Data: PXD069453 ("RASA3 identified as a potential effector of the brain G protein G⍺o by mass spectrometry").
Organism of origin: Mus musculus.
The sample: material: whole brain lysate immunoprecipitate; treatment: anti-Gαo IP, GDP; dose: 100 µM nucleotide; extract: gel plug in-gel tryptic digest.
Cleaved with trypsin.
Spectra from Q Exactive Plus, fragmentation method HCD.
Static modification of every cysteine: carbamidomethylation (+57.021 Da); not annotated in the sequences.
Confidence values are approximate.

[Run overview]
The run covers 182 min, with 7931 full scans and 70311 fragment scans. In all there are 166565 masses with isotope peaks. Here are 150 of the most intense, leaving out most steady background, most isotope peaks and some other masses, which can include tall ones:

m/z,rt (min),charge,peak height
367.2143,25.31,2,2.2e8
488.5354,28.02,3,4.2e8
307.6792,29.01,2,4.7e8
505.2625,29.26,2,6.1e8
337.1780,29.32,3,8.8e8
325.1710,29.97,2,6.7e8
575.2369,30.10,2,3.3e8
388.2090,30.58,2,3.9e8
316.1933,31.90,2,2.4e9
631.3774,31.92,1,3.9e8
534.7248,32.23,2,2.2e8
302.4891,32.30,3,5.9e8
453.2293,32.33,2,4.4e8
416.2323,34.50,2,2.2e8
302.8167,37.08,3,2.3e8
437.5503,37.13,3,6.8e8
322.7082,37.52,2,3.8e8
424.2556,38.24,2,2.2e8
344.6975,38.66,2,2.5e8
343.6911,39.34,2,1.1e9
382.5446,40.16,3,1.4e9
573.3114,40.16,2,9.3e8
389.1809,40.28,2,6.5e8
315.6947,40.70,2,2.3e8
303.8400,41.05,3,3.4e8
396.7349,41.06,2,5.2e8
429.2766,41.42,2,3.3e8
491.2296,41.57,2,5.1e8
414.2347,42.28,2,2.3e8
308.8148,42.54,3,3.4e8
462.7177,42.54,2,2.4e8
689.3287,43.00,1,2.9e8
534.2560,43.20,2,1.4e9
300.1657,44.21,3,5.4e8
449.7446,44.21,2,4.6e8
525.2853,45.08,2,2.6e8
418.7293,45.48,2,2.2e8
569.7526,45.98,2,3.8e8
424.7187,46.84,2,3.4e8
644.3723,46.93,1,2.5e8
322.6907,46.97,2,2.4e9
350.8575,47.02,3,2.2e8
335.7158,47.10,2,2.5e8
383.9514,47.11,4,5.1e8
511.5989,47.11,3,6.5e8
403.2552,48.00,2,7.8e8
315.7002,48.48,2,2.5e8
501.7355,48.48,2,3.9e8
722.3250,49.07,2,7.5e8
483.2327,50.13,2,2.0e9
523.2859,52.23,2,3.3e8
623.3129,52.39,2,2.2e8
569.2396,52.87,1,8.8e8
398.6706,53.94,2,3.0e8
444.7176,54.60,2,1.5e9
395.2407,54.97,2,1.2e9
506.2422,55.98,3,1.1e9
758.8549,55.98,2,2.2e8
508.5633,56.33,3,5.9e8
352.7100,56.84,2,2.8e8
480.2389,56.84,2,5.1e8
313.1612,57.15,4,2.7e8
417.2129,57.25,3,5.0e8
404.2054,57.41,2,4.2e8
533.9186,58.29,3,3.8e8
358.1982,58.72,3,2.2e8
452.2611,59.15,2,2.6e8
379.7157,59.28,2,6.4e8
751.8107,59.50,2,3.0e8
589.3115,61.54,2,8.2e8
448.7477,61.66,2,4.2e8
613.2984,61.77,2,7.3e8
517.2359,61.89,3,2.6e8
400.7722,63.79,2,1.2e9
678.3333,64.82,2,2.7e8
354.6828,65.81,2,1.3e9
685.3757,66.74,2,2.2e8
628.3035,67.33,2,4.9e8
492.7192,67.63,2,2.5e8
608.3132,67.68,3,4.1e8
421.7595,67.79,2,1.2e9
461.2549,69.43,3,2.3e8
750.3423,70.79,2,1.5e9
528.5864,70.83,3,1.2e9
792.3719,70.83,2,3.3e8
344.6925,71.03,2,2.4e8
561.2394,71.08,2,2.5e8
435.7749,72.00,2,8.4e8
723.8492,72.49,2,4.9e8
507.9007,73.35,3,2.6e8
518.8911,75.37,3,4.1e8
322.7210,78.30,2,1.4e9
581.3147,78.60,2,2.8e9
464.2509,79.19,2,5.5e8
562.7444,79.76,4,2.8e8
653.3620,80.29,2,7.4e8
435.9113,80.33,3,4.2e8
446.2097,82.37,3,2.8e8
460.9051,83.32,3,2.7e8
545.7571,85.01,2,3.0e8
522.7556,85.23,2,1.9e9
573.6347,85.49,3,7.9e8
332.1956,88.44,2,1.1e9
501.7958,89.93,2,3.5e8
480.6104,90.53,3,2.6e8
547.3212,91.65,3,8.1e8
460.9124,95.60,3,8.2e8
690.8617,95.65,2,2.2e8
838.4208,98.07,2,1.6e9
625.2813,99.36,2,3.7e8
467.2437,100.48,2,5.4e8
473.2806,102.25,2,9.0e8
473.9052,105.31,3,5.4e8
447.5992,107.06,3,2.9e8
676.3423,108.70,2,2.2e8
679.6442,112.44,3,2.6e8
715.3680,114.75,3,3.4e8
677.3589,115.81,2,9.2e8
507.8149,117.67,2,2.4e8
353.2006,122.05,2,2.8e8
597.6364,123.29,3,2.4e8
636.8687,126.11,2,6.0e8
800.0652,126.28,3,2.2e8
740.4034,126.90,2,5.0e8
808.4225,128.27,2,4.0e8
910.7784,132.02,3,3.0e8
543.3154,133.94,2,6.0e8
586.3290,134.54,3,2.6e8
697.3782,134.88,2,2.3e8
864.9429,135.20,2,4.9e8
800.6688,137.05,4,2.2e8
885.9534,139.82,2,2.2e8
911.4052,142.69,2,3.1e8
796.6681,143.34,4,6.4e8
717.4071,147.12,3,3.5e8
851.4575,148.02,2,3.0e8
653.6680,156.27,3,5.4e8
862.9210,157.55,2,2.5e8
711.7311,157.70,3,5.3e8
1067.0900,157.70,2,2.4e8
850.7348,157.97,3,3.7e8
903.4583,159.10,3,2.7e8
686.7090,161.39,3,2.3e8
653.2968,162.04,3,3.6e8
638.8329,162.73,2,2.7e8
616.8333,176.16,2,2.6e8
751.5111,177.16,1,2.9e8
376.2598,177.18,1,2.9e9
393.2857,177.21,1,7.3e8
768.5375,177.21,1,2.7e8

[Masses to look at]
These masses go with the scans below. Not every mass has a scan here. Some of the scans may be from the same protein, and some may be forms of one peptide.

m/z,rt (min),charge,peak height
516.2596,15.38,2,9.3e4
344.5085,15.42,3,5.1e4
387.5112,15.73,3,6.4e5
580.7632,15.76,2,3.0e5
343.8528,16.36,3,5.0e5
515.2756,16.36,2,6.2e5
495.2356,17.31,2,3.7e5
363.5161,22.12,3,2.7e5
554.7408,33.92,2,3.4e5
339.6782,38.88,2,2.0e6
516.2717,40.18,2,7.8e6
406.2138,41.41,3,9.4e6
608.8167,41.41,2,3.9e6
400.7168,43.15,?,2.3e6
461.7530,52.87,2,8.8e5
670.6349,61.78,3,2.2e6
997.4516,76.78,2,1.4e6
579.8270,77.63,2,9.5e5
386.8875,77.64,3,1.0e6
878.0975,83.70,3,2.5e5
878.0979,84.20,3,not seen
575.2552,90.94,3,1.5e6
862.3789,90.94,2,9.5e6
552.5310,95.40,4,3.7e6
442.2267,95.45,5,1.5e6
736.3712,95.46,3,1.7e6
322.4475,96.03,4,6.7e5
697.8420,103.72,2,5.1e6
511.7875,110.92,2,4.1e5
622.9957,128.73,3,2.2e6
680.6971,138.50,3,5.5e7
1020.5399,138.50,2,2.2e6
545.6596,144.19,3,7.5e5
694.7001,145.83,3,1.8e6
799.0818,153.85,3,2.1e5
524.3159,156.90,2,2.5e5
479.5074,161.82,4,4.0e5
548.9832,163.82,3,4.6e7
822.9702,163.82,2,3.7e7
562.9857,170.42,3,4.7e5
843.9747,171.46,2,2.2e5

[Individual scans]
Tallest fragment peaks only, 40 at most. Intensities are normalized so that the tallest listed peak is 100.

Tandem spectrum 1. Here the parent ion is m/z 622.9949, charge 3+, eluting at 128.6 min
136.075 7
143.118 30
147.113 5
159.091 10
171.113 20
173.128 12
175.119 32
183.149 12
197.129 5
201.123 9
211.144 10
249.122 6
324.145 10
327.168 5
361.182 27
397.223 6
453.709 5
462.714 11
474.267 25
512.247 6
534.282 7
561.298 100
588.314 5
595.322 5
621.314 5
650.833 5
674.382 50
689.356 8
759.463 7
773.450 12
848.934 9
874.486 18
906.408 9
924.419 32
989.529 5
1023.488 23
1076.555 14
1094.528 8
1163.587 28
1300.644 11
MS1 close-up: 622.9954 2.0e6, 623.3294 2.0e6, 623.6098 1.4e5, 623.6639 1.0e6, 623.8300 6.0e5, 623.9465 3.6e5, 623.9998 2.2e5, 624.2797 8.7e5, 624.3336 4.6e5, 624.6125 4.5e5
Putative IDs: {"VAPLWHSSSEVLSLADR": "99%"}
Protein: Signal-induced proliferation-associated 1-like protein 1 (Sipa1l1, Q8C0T5)
Peak labels:
  143.118 a2
  159.091 imm. W
  171.113 b2
  173.128 int. LS-CO
  175.119 y1
  183.149 int. PL-CO
  201.123 int. LS
  211.144 int. PL
  324.145 int. WH
  361.182 y3
  397.223 int. PLW
  474.267 y4
  534.282 int. PLWH
  561.298 y5
  621.314 int. PLWHS
  650.833 y12^2
  674.382 y6
  773.450 y7
  848.934 y15^2
  989.529 y9
  1076.555 y10
  1094.528 b10
  1163.587 y11
  1300.644 y12

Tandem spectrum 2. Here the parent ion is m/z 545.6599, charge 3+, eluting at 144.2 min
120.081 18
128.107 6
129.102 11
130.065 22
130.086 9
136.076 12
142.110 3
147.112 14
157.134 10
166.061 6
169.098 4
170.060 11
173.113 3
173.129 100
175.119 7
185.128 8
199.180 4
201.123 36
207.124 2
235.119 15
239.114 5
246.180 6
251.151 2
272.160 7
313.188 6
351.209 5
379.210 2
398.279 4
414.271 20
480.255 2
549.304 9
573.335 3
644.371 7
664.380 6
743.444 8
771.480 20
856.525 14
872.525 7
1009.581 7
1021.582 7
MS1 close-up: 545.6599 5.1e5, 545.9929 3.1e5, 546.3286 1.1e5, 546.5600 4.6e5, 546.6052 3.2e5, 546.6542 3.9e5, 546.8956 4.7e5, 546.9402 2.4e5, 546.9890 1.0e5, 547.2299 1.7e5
Putative IDs: {"SLALAGIHTPFLPAVK": "99%"}
Protein: BAI1-associated protein 3 (Baiap3, Q80TT2)
Peak labels:
  120.081 imm. F
  129.102 y1-H2O
  130.086 y1-NH3
  147.112 y1
  157.134 int. LA-CO
  169.098 int. PA
  173.129 a2
  185.128 int. LA
  201.123 b2
  239.114 int. HT
  246.180 y2
  251.151 int. IH
  272.160 b3
  313.188 int. ALAG
  379.210 int. AGIH
  414.271 y4
  771.480 y7
  872.525 y8
  1009.581 y9

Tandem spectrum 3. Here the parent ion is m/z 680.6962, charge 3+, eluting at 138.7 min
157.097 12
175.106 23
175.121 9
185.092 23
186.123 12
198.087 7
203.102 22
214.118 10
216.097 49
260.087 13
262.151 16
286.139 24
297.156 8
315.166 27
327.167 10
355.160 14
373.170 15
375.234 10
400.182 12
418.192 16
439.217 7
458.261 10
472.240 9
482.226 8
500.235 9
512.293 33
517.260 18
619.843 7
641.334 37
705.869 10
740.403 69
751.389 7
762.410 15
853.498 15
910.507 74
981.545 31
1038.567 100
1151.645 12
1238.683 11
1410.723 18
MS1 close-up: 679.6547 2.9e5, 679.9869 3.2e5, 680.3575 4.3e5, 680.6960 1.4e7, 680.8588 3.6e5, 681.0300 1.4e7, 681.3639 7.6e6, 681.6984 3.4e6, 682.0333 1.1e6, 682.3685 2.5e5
Putative IDs: {"TTTNVLGDSLGAGIVEHLSR": "99%"}
Protein: Excitatory amino acid transporter 1 (Slc1a3, P56564)
Peak labels:
  175.106 a2
  175.121 y1
  185.092 b2-H2O
  186.123 int. NV-CO
  198.087 int. TN-H2O
  203.102 b2
  214.118 int. NV
  216.097 int. TN
  260.087 int. GDS
  262.151 y2
  286.139 b3-H2O
  297.156 int. TNV-H2O
  315.166 int. TNV
  373.170 int. LGDS
  375.234 y3
  400.182 b4-H2O
  418.192 b4
  500.235 b5-NH3
  512.293 y4
  517.260 b5
  619.843 y12^2
  641.334 y5
  705.869 y14^2
  740.403 y6
  762.410 y15^2
  910.507 y8
  981.545 y9
  1038.567 y10
  1151.645 y11
  1238.683 y12
  1410.723 y14

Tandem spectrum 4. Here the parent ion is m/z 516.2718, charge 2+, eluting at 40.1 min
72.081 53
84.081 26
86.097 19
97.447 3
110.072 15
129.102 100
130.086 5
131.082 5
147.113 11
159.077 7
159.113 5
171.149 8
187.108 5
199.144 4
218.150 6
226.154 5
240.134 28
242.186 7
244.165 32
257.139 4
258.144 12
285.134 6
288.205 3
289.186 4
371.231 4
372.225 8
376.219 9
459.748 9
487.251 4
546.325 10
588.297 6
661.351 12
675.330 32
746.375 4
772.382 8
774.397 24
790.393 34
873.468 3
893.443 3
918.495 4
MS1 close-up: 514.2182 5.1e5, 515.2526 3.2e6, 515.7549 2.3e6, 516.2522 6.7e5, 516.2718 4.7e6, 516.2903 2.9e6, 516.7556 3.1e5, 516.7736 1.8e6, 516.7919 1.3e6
Putative IDs: {"ASVVSTDGAPK": "99%"}
Protein: Signal-induced proliferation-associated 1-like protein 1 (Sipa1l1, Q8C0T5)
Peak labels:
  72.081 imm. V
  84.081 imm. K-NH3
  129.102 y1-H2O
  130.086 y1-NH3
  131.082 a2
  147.113 y1
  159.077 b2
  159.113 int. SV-CO
  171.149 int. VV-CO
  187.108 int. SV
  199.144 int. VV
  226.154 y2-H2O
  240.134 b3-H2O
  244.165 y2
  258.144 b3
  372.225 y4
  487.251 y5
  588.297 y6
  675.330 y7
  774.397 y8
  873.468 y9

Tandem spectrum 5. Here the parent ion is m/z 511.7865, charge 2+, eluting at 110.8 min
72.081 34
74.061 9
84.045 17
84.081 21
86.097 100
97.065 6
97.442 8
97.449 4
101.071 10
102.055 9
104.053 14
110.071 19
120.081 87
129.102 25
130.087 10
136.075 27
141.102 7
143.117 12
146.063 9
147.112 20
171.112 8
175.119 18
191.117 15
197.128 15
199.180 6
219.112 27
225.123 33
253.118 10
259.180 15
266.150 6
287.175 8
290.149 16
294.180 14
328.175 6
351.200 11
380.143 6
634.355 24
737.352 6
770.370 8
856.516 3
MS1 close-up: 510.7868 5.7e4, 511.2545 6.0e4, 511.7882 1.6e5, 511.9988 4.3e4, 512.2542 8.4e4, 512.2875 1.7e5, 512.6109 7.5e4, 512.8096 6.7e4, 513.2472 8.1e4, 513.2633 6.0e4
Putative IDs: {"FAAVPSVFGK": "99%"}
Protein: Teneurin-1 (Tenm1, Q9WTS4)
Peak labels:
  72.081 imm. V
  84.081 imm. K-NH3
  120.081 imm. F
  129.102 y1-H2O
  130.087 y1-NH3
  147.112 y1
  191.117 a2
  219.112 b2
  290.149 b3
  351.200 y3
  634.355 y6

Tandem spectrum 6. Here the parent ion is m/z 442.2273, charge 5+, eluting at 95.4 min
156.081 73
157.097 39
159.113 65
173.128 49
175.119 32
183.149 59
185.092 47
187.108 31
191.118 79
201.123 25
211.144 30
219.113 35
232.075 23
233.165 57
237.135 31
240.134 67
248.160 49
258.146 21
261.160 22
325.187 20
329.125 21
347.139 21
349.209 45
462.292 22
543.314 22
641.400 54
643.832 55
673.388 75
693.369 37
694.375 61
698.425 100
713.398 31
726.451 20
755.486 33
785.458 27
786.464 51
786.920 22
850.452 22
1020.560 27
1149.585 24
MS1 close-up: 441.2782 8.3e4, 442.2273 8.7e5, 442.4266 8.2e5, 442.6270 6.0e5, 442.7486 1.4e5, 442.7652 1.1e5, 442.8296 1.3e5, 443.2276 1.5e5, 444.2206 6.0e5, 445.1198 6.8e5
Putative IDs: {"GSLFACSVVHEGLHNHLTTK": "99%"}
Protein: Igh protein (Igh, Q58E56)
Peak labels:
  240.134 b3-H2O
  248.160 y2
  258.146 b3
  329.125 int. CSV-H2O
  347.139 int. CSV
  349.209 y3
  462.292 y4
  643.832 y11^2
  693.369 y12^2
  713.398 y6
  850.452 y7
  1020.560 y9

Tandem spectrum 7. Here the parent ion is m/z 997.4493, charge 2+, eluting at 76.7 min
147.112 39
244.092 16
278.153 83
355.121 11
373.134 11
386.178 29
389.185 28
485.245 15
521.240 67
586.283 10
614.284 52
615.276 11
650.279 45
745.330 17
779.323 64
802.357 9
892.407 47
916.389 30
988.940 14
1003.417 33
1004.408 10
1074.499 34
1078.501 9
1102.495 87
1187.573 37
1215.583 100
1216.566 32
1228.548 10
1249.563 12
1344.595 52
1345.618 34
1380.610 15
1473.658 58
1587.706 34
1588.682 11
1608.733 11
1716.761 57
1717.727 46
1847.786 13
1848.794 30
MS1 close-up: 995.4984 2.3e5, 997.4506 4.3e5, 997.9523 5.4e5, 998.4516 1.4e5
Putative IDs: {"NRDVEMGNSVIEENEMK": "99%"}
Protein: Excitatory amino acid transporter 1 (Slc1a3, P56564)
Peak labels:
  147.112 y1
  244.092 int. EN
  278.153 y2
  355.121 int. EEN-H2O
  373.134 int. EEN
  386.178 b3
  389.185 y3-H2O
  485.245 b4
  521.240 y4
  614.284 b5
  650.279 y5
  745.330 b6
  779.323 y6
  802.357 b7
  892.407 y7
  916.389 b8
  988.940 prec-NH3^2
  1003.417 b9
  1074.499 a10
  1078.501 y9
  1102.495 b10
  1215.583 b11
  1249.563 y11
  1380.610 y12
  1473.658 b13
  1587.706 b14
  1608.733 y14
  1716.761 b15
  1847.786 b16

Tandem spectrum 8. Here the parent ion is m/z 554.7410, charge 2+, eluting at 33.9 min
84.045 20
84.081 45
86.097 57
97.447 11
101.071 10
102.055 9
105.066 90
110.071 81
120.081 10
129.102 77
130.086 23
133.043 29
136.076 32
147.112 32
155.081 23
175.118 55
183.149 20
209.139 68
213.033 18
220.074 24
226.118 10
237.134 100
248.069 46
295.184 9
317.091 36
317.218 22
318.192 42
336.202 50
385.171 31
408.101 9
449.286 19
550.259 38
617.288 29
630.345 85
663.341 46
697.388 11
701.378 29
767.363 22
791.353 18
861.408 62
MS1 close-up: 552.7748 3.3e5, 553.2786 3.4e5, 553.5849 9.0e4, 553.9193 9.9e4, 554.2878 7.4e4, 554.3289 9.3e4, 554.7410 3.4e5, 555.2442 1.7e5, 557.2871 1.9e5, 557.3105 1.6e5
Putative IDs: {"SCCAPSEAVK": "99%"}
Protein: Nischarin (Nisch, Q80TM9)
Peak labels:
  84.045 imm. E-H2O
  84.081 imm. K-NH3
  102.055 imm. E
  129.102 y1-H2O
  130.086 y1-NH3
  133.043 imm. C(cam)
  147.112 y1
  220.074 a2
  248.069 b2
  317.218 y3
  385.171 int. APSE
  408.101 b3
  630.345 y6
  701.378 y7
  861.408 y8

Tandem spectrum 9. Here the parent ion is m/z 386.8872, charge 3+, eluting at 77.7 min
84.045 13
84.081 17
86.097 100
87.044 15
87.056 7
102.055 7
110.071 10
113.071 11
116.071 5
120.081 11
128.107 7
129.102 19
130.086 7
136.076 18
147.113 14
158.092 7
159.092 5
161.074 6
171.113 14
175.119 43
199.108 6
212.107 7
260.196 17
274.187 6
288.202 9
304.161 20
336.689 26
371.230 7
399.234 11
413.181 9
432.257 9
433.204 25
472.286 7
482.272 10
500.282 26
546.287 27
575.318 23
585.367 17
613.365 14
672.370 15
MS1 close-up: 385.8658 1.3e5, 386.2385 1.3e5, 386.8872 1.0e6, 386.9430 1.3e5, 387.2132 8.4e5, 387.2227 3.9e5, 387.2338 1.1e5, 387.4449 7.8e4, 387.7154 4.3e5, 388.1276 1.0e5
Putative IDs: {"RLETLLEER": "99%"}
Protein: Glutamate receptor ionotropic, NMDA 1 (Grin1, P35438)
Peak labels:
  84.045 imm. E-H2O
  86.097 imm. L/I
  102.055 imm. E
  158.092 y1-NH3
  175.119 y1
  304.161 y2
  399.234 b3
  433.204 y3
  472.286 a4
  482.272 b4-H2O
  500.282 b4
  546.287 y4
  585.367 a5
  613.365 b5

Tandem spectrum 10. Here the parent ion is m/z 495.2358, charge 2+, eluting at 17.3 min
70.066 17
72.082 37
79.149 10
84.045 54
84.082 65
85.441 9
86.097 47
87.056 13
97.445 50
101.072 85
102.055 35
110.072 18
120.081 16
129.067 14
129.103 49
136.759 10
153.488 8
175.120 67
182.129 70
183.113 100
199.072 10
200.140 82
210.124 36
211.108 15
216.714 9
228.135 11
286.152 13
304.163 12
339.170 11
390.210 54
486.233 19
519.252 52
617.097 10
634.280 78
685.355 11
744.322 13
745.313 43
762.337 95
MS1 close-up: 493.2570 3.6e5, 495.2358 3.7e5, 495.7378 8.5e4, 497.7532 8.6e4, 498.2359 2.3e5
Putative IDs: {"QVQDESQR": "99%"}
Protein: Plectin (Plec, Q9QXS1)
Peak labels:
  72.082 imm. V
  84.045 imm. E-H2O
  101.072 a1
  102.055 imm. E
  175.120 y1
  200.140 a2
  210.124 b2-H2O
  211.108 b2-NH3
  228.135 b2
  286.152 y2-NH3
  339.170 b3-NH3
  390.210 y3
  486.233 prec-H2O^2
  519.252 y4
  634.280 y5
  744.322 y6-H2O
  745.313 y6-NH3
  762.337 y6

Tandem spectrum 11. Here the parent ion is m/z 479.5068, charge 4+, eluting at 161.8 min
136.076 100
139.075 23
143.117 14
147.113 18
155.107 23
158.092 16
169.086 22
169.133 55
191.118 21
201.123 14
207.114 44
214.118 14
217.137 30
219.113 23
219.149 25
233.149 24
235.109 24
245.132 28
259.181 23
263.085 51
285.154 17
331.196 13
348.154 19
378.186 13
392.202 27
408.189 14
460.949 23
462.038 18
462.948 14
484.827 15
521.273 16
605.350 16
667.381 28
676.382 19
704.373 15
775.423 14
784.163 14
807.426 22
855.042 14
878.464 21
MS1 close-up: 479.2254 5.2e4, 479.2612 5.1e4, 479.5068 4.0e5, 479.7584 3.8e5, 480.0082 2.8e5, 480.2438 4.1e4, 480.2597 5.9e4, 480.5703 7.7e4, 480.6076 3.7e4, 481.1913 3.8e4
Putative IDs: {"IMFVVNAVYAMAHALHK": "99%"}
Protein: Metabotropic glutamate receptor 3 (Grm3, Q9QYS2)
Peak labels:
  136.076 imm. Y
  147.113 y1
  217.137 a2
  245.132 b2
  285.154 int. VNA
  378.186 int. MFV
  392.202 b3
  521.273 y9^2
  605.350 y5
  676.382 y6
  704.373 b6
  775.423 b7
  807.426 y7
  878.464 y8

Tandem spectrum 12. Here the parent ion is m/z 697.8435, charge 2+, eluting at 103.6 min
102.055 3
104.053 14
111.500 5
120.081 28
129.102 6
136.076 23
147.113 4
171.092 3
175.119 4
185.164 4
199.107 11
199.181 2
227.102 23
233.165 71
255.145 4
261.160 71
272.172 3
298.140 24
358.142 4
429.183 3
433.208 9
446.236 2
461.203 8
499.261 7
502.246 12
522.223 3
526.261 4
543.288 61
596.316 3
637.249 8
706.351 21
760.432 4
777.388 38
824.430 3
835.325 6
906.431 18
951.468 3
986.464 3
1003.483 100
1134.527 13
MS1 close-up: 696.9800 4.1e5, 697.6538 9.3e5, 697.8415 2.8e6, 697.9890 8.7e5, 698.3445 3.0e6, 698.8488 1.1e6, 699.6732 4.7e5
Putative IDs: {"FLMPEAYPSSPR": "99%"}
Protein: Signal-induced proliferation-associated 1-like protein 1 (Sipa1l1, Q8C0T5)
Peak labels:
  102.055 imm. E
  104.053 imm. M
  120.081 imm. F
  136.076 imm. Y
  175.119 y1
  199.107 int. PE-CO
  227.102 int. PE
  233.165 a2
  255.145 y2-NH3
  261.160 b2
  272.172 y2
  298.140 int. PEA
  358.142 int. MPE
  429.183 int. MPEA
  446.236 y4
  461.203 int. PEAY
  502.246 y9^2
  526.261 y5-NH3
  543.288 y5
  706.351 y6
  777.388 y7
  906.431 y8
  986.464 y9-NH3
  1003.483 y9
  1134.527 y10

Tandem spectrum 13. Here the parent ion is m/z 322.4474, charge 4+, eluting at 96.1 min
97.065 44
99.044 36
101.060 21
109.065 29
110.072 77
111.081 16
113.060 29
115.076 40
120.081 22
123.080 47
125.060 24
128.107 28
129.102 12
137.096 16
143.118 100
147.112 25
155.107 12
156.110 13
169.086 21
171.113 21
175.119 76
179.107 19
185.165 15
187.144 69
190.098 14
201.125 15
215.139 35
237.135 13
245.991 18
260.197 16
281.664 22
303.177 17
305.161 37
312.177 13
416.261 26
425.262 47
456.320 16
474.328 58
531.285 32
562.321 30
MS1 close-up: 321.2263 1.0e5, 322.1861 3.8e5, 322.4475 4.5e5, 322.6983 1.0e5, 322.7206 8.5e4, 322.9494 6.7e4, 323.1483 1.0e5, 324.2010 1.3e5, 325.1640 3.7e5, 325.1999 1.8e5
Putative IDs: {"TIAQVLVHLHR": "99%"}
Protein: Gamma-soluble NSF attachment protein (Napg, Q9CWZ7)
Peak labels:
  110.072 imm. H
  175.119 y1
  187.144 a2
  215.139 b2
  281.664 y4^2
  312.177 y2
  425.262 y3
  562.321 y4

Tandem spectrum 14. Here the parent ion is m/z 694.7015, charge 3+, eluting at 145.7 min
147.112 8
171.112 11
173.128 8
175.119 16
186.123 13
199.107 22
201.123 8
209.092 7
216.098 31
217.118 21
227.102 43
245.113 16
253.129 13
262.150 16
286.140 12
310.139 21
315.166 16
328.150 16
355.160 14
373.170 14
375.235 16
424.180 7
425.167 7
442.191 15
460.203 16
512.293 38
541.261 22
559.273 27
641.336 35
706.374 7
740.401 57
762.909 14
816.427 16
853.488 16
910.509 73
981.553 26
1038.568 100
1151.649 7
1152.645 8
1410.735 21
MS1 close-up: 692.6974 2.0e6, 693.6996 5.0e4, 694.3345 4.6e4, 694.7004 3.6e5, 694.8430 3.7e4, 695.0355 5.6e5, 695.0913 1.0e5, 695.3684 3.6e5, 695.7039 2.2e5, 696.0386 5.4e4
Compared with scan 3, this peptide measures about 42.02 Da heavier. Shared peaks include scan 3's y4, y5, y6, y8, y9, y10, y11 and y14. Moved by the same mass: that scan's b2 to 245.113, b4 to 460.203, b5 to 559.273.
Putative IDs: {"[Acetyl]-TTTNVLGDSLGAGIVEHLSR": "90%"}
Protein: Excitatory amino acid transporter 1 (Slc1a3, P56564)
Peak labels:
  171.112 int. LG
  173.128 int. SL-CO
  175.119 y1
  201.123 int. SL
  216.098 int. TN
  217.118 a2
  227.102 b2-H2O
  245.113 b2
  262.150 y2
  286.140 int. LGD
  315.166 int. TNV
  328.150 b3-H2O
  373.170 int. LGDS
  375.235 y3
  442.191 b4-H2O
  460.203 b4
  512.293 y4
  541.261 b5-H2O
  559.273 b5
  641.336 y5
  740.401 y6
  853.488 y7
  910.509 y8
  981.553 y9
  1038.568 y10
  1151.649 y11
  1152.645 y11 iso1
  1410.735 y14

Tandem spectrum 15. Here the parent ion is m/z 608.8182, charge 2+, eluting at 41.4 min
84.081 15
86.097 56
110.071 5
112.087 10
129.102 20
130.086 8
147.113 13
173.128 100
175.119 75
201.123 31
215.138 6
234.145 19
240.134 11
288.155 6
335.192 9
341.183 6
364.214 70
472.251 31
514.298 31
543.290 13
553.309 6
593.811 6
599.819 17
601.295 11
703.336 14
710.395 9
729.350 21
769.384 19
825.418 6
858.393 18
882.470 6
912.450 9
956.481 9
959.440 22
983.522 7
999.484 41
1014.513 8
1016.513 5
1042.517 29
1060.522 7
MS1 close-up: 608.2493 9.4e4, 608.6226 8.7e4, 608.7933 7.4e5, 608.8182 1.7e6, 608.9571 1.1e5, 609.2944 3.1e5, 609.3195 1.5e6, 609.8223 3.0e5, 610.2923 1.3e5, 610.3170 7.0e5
Putative IDs: {"SISSDGRPLER": "99%"}
Protein: Signal-induced proliferation-associated 1-like protein 1 (Sipa1l1, Q8C0T5)
Peak labels:
  86.097 imm. L/I
  112.087 imm. R-NH3
  173.128 a2
  175.119 y1
  201.123 b2
  288.155 b3
  364.214 y6^2
  514.298 y4
  703.336 b7
  710.395 y6-NH3
  825.418 y7-NH3
  912.450 y8-NH3
  999.484 y9-NH3
  1016.513 y9
  1042.517 b10

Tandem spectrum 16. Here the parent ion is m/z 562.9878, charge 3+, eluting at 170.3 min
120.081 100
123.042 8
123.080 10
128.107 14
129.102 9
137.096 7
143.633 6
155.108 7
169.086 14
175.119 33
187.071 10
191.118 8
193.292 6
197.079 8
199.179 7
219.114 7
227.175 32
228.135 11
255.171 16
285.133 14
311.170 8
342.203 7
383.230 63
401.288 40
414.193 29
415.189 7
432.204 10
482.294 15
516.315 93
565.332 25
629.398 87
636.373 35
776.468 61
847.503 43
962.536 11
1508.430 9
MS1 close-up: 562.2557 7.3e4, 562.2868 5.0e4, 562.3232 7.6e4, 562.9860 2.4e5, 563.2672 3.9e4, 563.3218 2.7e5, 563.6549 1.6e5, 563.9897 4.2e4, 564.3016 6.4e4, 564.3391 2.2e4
Putative IDs: {"[Acetyl]-IVQVTAADAFLDLIR": "90%"}
Protein: Excitatory amino acid transporter 1 (Slc1a3, P56564)
Peak labels:
  120.081 imm. F
  128.107 a1
  175.119 y1
  187.071 int. AD
  191.118 int. AF-CO
  219.114 int. AF
  227.175 a2
  228.135 int. VQ
  255.171 b2
  342.203 int. LDL
  383.230 b3
  401.288 y3
  482.294 b4
  516.315 y4
  565.332 b5-H2O
  629.398 y5
  636.373 b6-H2O
  776.468 y6
  847.503 y7
  962.536 y8

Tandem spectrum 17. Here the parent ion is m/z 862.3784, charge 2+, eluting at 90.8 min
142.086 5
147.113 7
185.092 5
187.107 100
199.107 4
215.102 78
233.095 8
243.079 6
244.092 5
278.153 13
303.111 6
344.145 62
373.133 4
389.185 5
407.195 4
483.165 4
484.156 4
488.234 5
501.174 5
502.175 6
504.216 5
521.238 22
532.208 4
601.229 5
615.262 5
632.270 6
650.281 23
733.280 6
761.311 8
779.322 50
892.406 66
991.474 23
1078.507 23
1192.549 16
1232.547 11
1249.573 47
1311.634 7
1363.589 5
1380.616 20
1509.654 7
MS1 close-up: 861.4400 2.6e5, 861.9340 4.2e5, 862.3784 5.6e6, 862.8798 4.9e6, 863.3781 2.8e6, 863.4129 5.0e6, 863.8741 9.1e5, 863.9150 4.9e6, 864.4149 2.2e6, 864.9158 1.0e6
Compared with scan 7, this peptide measures about 270.14 Da lighter. Shared peaks include that scan's y2, y4, y5, y6, y7, y9, y11 and y12. Moved by the same mass: scan 7's b4 to 215.102 (b2 here), b5 to 344.145 (b3 here), b7 to 532.208 (b5 here), b9 to 733.280 (b7 here).
Putative IDs: {"DVEMGNSVIEENEMK": "99%"}
Protein: Excitatory amino acid transporter 1 (Slc1a3, P56564)
Peak labels:
  147.113 y1
  187.107 a2
  215.102 b2
  244.092 int. EN
  278.153 y2
  303.111 int. MGN
  344.145 b3
  373.133 int. EEN
  389.185 y3-H2O
  407.195 y3
  502.175 int. EENE
  504.216 y4-NH3
  521.238 y4
  532.208 b5
  632.270 y5-H2O
  650.281 y5
  733.280 b7
  761.311 y6-H2O
  779.322 y6
  892.406 y7
  991.474 y8
  1078.507 y9
  1192.549 y10
  1232.547 y11-NH3
  1249.573 y11
  1363.589 y12-NH3
  1380.616 y12
  1509.654 y13

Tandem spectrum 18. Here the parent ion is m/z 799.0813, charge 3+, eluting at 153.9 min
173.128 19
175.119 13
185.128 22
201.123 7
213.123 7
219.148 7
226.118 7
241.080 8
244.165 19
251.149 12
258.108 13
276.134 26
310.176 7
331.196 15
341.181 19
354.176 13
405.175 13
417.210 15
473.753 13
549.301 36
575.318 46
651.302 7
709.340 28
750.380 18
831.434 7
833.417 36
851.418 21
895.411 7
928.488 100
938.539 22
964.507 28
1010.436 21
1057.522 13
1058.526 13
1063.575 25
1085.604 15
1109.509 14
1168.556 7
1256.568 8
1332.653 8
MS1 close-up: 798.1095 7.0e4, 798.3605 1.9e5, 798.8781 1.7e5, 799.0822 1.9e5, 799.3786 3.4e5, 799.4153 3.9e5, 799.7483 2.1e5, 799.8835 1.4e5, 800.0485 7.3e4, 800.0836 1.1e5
Putative IDs: {"HIGN[Deamidated]DIVTIVFQEPGAQPFSPK": "95%"}
Protein: Signal-induced proliferation-associated 1-like protein 1 (Sipa1l1, Q8C0T5)
Peak labels:
  173.128 int. VT-CO
  201.123 int. VT
  226.118 int. QP
  244.165 y2
  251.149 b2
  258.108 int. QE
  276.134 int. FQ
  331.196 y3
  354.176 int. PGAQ
  405.175 int. FQE
  417.210 b8-H2O^2
  473.753 b9-H2O^2
  575.318 y5
  651.302 b6
  750.380 b7
  831.434 y8
  833.417 b8-H2O
  851.418 b8
  928.488 y9
  964.507 b9
  1057.522 y10
  1058.526 y10 iso1
  1063.575 b10
  1168.556 y11-NH3
  1332.653 y12

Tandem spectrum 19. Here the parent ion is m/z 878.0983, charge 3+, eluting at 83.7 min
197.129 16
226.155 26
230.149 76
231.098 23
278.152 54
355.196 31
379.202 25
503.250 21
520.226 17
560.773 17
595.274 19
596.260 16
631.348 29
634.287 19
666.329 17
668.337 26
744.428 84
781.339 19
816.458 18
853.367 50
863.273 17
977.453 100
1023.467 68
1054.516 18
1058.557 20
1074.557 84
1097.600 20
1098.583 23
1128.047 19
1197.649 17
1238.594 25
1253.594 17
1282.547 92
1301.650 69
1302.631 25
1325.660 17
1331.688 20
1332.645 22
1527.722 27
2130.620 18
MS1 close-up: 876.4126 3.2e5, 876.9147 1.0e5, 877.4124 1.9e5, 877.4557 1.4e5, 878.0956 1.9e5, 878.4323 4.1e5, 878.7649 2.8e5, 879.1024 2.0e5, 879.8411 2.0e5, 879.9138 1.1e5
Putative IDs: {"KPYQ[Deamidated]LIAQDNEPEKPVADSETKM": "95%"}
Protein: Excitatory amino acid transporter 1 (Slc1a3, P56564)
Peak labels:
  226.155 b2
  278.152 y2
  355.196 int. PEK
  379.202 y3
  503.250 int. PYQ[Deamidated]L
  595.274 y5
  631.348 b5
  666.329 y12^2
  744.428 b6
  781.339 y7
  977.453 y9
  1054.516 b19-NH3^2
  1058.557 b9
  1301.650 b11
  1527.722 b13

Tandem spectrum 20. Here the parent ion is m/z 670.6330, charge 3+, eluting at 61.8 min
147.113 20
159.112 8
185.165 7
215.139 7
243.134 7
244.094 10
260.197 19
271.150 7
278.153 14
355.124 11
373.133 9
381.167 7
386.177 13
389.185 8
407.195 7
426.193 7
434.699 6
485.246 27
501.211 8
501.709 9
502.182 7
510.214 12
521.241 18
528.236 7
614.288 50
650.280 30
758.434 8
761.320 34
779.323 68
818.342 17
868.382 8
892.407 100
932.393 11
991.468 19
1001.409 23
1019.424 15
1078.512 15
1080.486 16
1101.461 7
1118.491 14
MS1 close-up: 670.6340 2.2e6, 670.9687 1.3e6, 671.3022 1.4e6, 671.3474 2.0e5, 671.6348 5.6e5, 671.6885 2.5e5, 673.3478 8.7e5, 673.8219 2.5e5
Compared with scan 7, the neutral mass is about 15.99 Da heavier. Shared peaks include that scan's b5, y1, y2, y4, y5, y6, y7 and y9. Moved by the same mass: scan 7's b6 to 761.320, b7 to 818.342, b8 to 932.393, b9 to 1019.424, b10 to 1118.491.
Putative IDs: {"NRDVEM[Oxidation]GNSVIEENEMK": "99%"}
Protein: Excitatory amino acid transporter 1 (Slc1a3, P56564)
Peak labels:
  147.113 y1
  215.139 int. IE-CO
  243.134 int. IE
  244.094 int. EN
  271.150 b2
  278.153 y2
  355.124 int. EEN-H2O
  373.133 int. EEN
  381.167 b6^2
  386.177 b3
  389.185 y3-H2O
  407.195 y3
  485.246 b4
  501.211 b9-H2O^2
  501.709 b9-H2O^2 iso1
  510.214 b9^2
  521.241 y4
  614.288 b5
  650.280 y5
  761.320 b6
  779.323 y6
  818.342 b7
  892.407 y7
  932.393 b8
  991.468 y8
  1001.409 b9-H2O
  1019.424 b9
  1078.512 y9
  1101.461 b10-NH3
  1118.491 b10

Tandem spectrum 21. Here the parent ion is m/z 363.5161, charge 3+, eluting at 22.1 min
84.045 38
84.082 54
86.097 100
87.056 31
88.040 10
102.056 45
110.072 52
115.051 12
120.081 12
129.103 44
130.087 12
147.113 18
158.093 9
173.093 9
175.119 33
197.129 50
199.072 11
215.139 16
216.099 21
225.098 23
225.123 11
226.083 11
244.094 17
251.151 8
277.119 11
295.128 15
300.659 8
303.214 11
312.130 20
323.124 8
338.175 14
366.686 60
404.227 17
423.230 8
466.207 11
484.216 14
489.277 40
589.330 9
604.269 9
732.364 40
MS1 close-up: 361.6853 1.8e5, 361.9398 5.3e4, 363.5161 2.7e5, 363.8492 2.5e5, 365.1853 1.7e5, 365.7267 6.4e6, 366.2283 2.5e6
Putative IDs: {"NEIGGEGERK": "99%"}
Protein: Signal-induced proliferation-associated 1-like protein 1 (Sipa1l1, Q8C0T5)
Peak labels:
  84.045 imm. E-H2O
  84.082 imm. K-NH3
  86.097 imm. L/I
  87.056 a1
  102.056 imm. E
  115.051 int. GG
  129.103 y1-H2O
  130.087 y1-NH3
  147.113 y1
  216.099 a2
  226.083 b2-H2O
  244.094 b2
  300.659 y5-H2O^2
  303.214 y2
  338.175 y6^2
  366.686 y7^2
  423.230 y8^2
  489.277 y4
  732.364 y7

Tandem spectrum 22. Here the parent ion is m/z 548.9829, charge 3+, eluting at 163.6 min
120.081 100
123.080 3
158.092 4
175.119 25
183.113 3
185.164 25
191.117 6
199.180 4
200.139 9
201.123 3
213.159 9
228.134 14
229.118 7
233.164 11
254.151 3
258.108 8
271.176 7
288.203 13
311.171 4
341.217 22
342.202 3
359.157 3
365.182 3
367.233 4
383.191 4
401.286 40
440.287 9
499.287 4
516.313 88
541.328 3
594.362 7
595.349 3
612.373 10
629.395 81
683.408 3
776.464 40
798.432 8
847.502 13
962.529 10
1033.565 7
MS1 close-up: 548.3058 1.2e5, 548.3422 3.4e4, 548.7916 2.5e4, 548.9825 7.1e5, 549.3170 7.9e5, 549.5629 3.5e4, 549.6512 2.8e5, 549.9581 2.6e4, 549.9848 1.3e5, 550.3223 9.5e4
Against scan 16, the neutral mass is about 42.01 Da lighter. Shared peaks include that scan's y1, y3, y4, y5, y6, y7 and y8. Shifted by that mass: that scan's b2 to 213.159, b3 to 341.217, b4 to 440.287.
Putative IDs: {"IVQVTAADAFLDLIR": "99%"}
Protein: Excitatory amino acid transporter 1 (Slc1a3, P56564)
Peak labels:
  120.081 imm. F
  158.092 y1-NH3
  175.119 y1
  183.113 int. VT-H2O
  185.164 a2
  200.139 int. VQ-CO
  201.123 int. VT
  213.159 b2
  228.134 int. VQ
  229.118 int. LD
  258.108 int. AAD
  271.176 y2-NH3
  288.203 y2
  341.217 b3
  342.202 int. LDL
  359.157 int. TAAD
  401.286 y3
  440.287 b4
  499.287 y4-NH3
  516.313 y4
  541.328 b5
  594.362 b6-H2O
  595.349 b6-NH3
  612.373 b6
  629.395 y5
  683.408 b7
  776.464 y6
  798.432 b8
  847.502 y7
  962.529 y8
  1033.565 y9

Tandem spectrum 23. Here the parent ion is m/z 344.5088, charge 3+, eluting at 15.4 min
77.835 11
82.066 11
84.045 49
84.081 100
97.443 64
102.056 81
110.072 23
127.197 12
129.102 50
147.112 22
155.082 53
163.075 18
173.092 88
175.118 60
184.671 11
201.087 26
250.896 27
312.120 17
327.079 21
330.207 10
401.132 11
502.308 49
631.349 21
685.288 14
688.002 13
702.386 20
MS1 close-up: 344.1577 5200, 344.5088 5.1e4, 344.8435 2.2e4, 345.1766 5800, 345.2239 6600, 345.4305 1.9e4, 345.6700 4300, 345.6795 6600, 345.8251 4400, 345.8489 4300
Putative IDs: {"AEEAEAQKR": "99%"}
Protein: Plectin (Plec, Q9QXS1)
Peak labels:
  84.045 imm. E-H2O
  84.081 imm. K-NH3
  102.056 imm. E
  173.092 a2
  175.118 y1
  201.087 b2
  312.120 b3-H2O
  502.308 y4
  631.349 y5
  702.386 y6

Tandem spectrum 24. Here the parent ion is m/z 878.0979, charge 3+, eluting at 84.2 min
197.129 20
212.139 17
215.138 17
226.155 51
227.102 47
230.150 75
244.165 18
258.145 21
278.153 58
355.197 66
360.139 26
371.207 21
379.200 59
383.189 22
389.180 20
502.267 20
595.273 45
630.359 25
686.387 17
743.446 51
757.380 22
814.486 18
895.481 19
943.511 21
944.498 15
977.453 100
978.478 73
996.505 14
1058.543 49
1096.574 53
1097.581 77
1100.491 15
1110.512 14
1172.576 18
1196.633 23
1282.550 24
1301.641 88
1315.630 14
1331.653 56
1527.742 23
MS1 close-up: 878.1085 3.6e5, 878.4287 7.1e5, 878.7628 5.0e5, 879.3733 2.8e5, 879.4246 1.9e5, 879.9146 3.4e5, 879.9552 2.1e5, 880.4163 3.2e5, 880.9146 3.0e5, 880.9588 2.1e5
Same precursor as scan 19. A modification may sit on another residue here, which would move the fragments between the two sites. Shared peaks include scan 19's b2, b9, b11, b13, y2, y3, y5 and y9.
Putative IDs: {"KPYQLIAQ[Deamidated]DNEPEKPVADSETKM": "90%", "KPYQLIAQDN[Deamidated]EPEKPVADSETKM": "5%"}
The site of the modification is ambiguous.
Protein: Excitatory amino acid transporter 1 (Slc1a3, P56564)
Peak labels (top candidate):
  197.129 int. PV
  212.139 int. TK-H2O
  226.155 b2
  227.102 int. EP
  230.150 int. TK
  258.145 int. EK
  278.153 y2
  355.197 int. PEK
  371.207 b3-H2O
  379.200 y3
  383.189 int. PVAD
  389.180 int. PYQ
  502.267 int. PYQL
  595.273 y5
  630.359 b5
  686.387 int. PYQLIA
  743.446 b6
  814.486 b7
  943.511 b8
  977.453 y9
  1058.543 b9
  1172.576 b10
  1301.641 b11
  1331.653 y12
  1527.742 b13

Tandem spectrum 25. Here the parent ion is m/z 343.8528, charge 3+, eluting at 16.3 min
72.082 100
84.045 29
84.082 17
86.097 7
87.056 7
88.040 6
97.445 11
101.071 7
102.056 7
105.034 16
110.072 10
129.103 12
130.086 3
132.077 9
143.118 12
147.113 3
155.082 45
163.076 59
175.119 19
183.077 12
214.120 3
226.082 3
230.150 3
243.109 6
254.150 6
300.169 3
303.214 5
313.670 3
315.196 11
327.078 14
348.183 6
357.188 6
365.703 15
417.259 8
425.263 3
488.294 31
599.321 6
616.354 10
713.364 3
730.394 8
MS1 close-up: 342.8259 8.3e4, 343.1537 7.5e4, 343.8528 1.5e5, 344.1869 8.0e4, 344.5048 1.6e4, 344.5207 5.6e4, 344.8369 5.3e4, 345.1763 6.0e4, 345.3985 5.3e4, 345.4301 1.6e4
Putative IDs: {"EAVNQANKR": "99%"}
Protein: Glutamate receptor ionotropic, NMDA 1 (Grin1, P35438)
Peak labels:
  72.082 imm. V
  84.045 imm. E-H2O
  84.082 imm. K-NH3
  87.056 imm. N
  101.071 imm. Q
  102.056 a1
  175.119 y1
  183.077 b2-H2O
  214.120 int. VN
  243.109 int. NQ
  300.169 y5-NH3^2
  303.214 y2
  357.188 y6-NH3^2
  365.703 y6^2
  417.259 y3
  488.294 y4
  599.321 y5-NH3
  616.354 y5
  713.364 y6-NH3
  730.394 y6

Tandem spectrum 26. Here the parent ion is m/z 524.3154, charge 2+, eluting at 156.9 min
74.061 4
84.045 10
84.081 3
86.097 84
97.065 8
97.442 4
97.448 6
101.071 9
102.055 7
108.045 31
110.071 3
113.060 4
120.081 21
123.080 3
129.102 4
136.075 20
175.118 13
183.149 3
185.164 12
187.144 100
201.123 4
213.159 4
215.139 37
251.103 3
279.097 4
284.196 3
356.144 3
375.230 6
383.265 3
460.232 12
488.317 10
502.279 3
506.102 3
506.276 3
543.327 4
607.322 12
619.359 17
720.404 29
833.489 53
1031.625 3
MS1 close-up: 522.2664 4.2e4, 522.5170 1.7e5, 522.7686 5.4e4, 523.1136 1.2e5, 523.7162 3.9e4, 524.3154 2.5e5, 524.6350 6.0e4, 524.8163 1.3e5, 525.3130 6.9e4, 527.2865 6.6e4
Putative IDs: {"TILTMLLSR": "99%"}
Protein: Cullin-9 (Cul9, Q80TT8)
Peak labels:
  74.061 a1
  86.097 imm. L/I
  175.118 y1
  187.144 a2
  201.123 int. LS
  215.139 b2
  375.230 y3
  488.317 y4
  619.359 y5
  720.404 y6
  833.489 y7

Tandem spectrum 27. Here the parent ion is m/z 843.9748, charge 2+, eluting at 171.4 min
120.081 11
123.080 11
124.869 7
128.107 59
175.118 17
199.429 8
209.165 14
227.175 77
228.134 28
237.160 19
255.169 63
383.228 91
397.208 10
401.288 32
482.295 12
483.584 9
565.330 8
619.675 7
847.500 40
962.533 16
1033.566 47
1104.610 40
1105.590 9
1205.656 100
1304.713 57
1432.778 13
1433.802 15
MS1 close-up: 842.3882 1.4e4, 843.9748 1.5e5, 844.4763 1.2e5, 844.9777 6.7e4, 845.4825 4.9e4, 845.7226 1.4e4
The same neutral mass as scan 16, in a different charge state. Shared peaks include that scan's b2, b3, b4, y1, y3, y7 and y8.
Putative IDs: {"[Acetyl]-IVQVTAADAFLDLIR": "80%"}
Protein: Excitatory amino acid transporter 1 (Slc1a3, P56564), if the peptide is right
Peak labels:
  120.081 imm. F
  128.107 a1
  175.118 y1
  227.175 a2
  228.134 int. VQ
  237.160 b2-H2O
  255.169 b2
  383.228 b3
  401.288 y3
  482.295 b4
  565.330 b5-H2O
  847.500 y7
  962.533 y8
  1033.566 y9
  1104.610 y10
  1205.656 y11
  1304.713 y12
  1432.778 y13

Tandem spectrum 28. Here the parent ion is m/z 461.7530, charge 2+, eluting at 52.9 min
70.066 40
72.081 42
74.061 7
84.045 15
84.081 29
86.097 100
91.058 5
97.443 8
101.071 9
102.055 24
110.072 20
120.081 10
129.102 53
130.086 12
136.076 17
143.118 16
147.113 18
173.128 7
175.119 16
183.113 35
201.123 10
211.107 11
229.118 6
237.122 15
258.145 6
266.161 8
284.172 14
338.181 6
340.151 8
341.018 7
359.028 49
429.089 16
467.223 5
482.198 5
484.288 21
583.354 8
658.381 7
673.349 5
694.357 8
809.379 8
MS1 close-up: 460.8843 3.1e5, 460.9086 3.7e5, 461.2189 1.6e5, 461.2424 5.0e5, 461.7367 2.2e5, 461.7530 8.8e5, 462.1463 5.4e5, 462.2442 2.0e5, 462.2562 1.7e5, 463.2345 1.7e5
Putative IDs: {"[Gln->pyro-Glu]-QVEVTVHK": "99%"}
Protein: Plectin (Plec, Q9QXS1)
Peak labels:
  72.081 imm. V
  74.061 imm. T
  84.045 a1
  84.081 imm. K-NH3
  101.071 imm. Q
  102.055 imm. E
  110.072 imm. H
  129.102 y1-H2O
  130.086 y1-NH3
  147.113 y1
  183.113 a2
  211.107 b2
  266.161 y2-H2O
  284.172 y2
  338.181 int. TVH
  340.151 b3
  484.288 y4
  583.354 y5

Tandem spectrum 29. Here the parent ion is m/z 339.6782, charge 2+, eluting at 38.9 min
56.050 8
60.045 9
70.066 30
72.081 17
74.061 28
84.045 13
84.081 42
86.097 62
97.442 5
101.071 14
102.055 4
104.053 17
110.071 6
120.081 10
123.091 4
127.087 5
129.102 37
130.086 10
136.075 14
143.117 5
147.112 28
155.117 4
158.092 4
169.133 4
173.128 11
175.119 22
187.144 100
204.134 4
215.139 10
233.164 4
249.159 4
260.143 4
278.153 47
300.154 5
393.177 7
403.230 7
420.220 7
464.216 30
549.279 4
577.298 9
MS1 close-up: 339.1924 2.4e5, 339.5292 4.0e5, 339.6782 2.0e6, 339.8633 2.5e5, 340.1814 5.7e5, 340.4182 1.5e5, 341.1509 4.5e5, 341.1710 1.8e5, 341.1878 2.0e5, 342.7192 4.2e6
Putative IDs: no confident match

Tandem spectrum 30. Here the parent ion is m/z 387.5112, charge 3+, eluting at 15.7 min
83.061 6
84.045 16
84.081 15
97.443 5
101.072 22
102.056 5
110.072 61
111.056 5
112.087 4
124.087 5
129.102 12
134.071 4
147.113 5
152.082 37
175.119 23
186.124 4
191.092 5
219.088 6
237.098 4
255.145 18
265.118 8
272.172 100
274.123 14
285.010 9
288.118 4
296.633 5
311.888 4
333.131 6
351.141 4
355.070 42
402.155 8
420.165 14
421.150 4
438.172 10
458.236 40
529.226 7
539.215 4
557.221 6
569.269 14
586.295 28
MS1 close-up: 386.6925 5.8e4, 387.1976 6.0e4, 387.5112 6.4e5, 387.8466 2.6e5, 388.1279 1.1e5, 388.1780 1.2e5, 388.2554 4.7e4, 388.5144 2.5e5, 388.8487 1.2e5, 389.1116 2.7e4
Putative IDs: {"[Acetyl]-HGNSHQGEPR": "90%"}
Protein: Keratin, type I cytoskeletal 10 (KRT10, P13645, Homo sapiens) (or a close relative), a common contaminant
Peak labels:
  84.045 imm. E-H2O
  101.072 imm. Q
  102.056 imm. E
  110.072 imm. H
  112.087 imm. R-NH3
  152.082 a1
  175.119 y1
  219.088 b2-H2O
  237.098 b2
  255.145 y2-NH3
  272.172 y2
  288.118 b5^2
  333.131 b3-H2O
  351.141 b3
  420.165 b4-H2O
  421.150 b4-NH3
  438.172 b4
  458.236 y4
  557.221 b5-H2O
  569.269 y5-NH3
  586.295 y5

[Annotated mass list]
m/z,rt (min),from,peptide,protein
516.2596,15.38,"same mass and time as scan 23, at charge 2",AEEAEAQKR,Plec
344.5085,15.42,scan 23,AEEAEAQKR,Plec
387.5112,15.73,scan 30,[Acetyl]-HGNSHQGEPR,"KRT10 of Homo sapiens (or a close relative), a contaminant"
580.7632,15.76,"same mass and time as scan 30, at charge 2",[Acetyl]-HGNSHQGEPR,"KRT10 of Homo sapiens (or a close relative), a contaminant"
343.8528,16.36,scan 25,EAVNQANKR,Grin1
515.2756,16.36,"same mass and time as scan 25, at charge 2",EAVNQANKR,Grin1
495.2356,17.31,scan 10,QVQDESQR,Plec
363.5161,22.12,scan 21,NEIGGEGERK,Sipa1l1
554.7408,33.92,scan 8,SCCAPSEAVK,Nisch
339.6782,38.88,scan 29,unknown,-
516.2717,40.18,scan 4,ASVVSTDGAPK,Sipa1l1
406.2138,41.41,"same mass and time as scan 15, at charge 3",SISSDGRPLER,Sipa1l1
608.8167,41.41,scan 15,SISSDGRPLER,Sipa1l1
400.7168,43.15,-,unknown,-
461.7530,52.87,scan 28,[Gln->pyro-Glu]-QVEVTVHK,Plec
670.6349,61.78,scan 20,NRDVEM[Oxidation]GNSVIEENEMK,Slc1a3
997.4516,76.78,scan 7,NRDVEMGNSVIEENEMK,Slc1a3
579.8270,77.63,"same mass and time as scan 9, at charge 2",RLETLLEER,Grin1
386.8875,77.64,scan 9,RLETLLEER,Grin1
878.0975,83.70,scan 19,KPYQ[Deamidated]LIAQDNEPEKPVADSETKM,Slc1a3
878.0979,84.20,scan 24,KPYQLIAQ[Deamidated]DNEPEKPVADSETKM (site uncertain),Slc1a3
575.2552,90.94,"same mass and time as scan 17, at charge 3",DVEMGNSVIEENEMK,Slc1a3
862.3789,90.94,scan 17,DVEMGNSVIEENEMK,Slc1a3
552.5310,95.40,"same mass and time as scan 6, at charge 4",GSLFACSVVHEGLHNHLTTK,Igh
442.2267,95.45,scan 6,GSLFACSVVHEGLHNHLTTK,Igh
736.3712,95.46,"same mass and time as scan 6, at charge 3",GSLFACSVVHEGLHNHLTTK,Igh
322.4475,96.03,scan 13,TIAQVLVHLHR,Napg
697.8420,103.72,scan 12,FLMPEAYPSSPR,Sipa1l1
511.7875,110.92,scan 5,FAAVPSVFGK,Tenm1
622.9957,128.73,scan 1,VAPLWHSSSEVLSLADR,Sipa1l1
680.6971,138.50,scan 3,TTTNVLGDSLGAGIVEHLSR,Slc1a3
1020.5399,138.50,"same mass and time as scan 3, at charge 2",TTTNVLGDSLGAGIVEHLSR,Slc1a3
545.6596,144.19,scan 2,SLALAGIHTPFLPAVK,Baiap3
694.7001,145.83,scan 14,[Acetyl]-TTTNVLGDSLGAGIVEHLSR,Slc1a3
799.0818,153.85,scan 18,HIGN[Deamidated]DIVTIVFQEPGAQPFSPK,Sipa1l1
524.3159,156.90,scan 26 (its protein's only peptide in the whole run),TILTMLLSR,Cul9 (rests on one peptide)
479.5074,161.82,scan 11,IMFVVNAVYAMAHALHK,Grm3
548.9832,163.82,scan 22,IVQVTAADAFLDLIR,Slc1a3
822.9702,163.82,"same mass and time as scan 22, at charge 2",IVQVTAADAFLDLIR,Slc1a3
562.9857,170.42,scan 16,[Acetyl]-IVQVTAADAFLDLIR,Slc1a3
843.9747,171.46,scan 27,[Acetyl]-IVQVTAADAFLDLIR (uncertain),"Slc1a3, if the peptide is right"

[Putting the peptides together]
- Scans 1, 4, 12, 15, 18 and 21: 6 peptides of Signal-induced proliferation-associated 1-like protein 1 (Sipa1l1, Q8C0T5). These scans cover residues 18-28, 153-164, 419-428, 705-726, 1114-1124 and 1338-1354 of its 1782 residues.
- Scans 3, 7, 14, 16, 17, 19, 20, 22 and 24: 5 peptides of Excitatory amino acid transporter 1 (Slc1a3, P56564). These scans cover residues 161-175, 480-499 and 504-543 of its 543 residues. Scan 27 may belong here too.
- Scans 9 and 25: 2 peptides of Glutamate receptor ionotropic, NMDA 1 (Grin1, P35438). These scans cover residues 44-52 and 179-187 of its 938 residues.
- Scans 10, 23 and 28: 3 peptides of Plectin (Plec, Q9QXS1). These scans cover residues 962-969, 1627-1635 and 1647-1654 of its 4691 residues.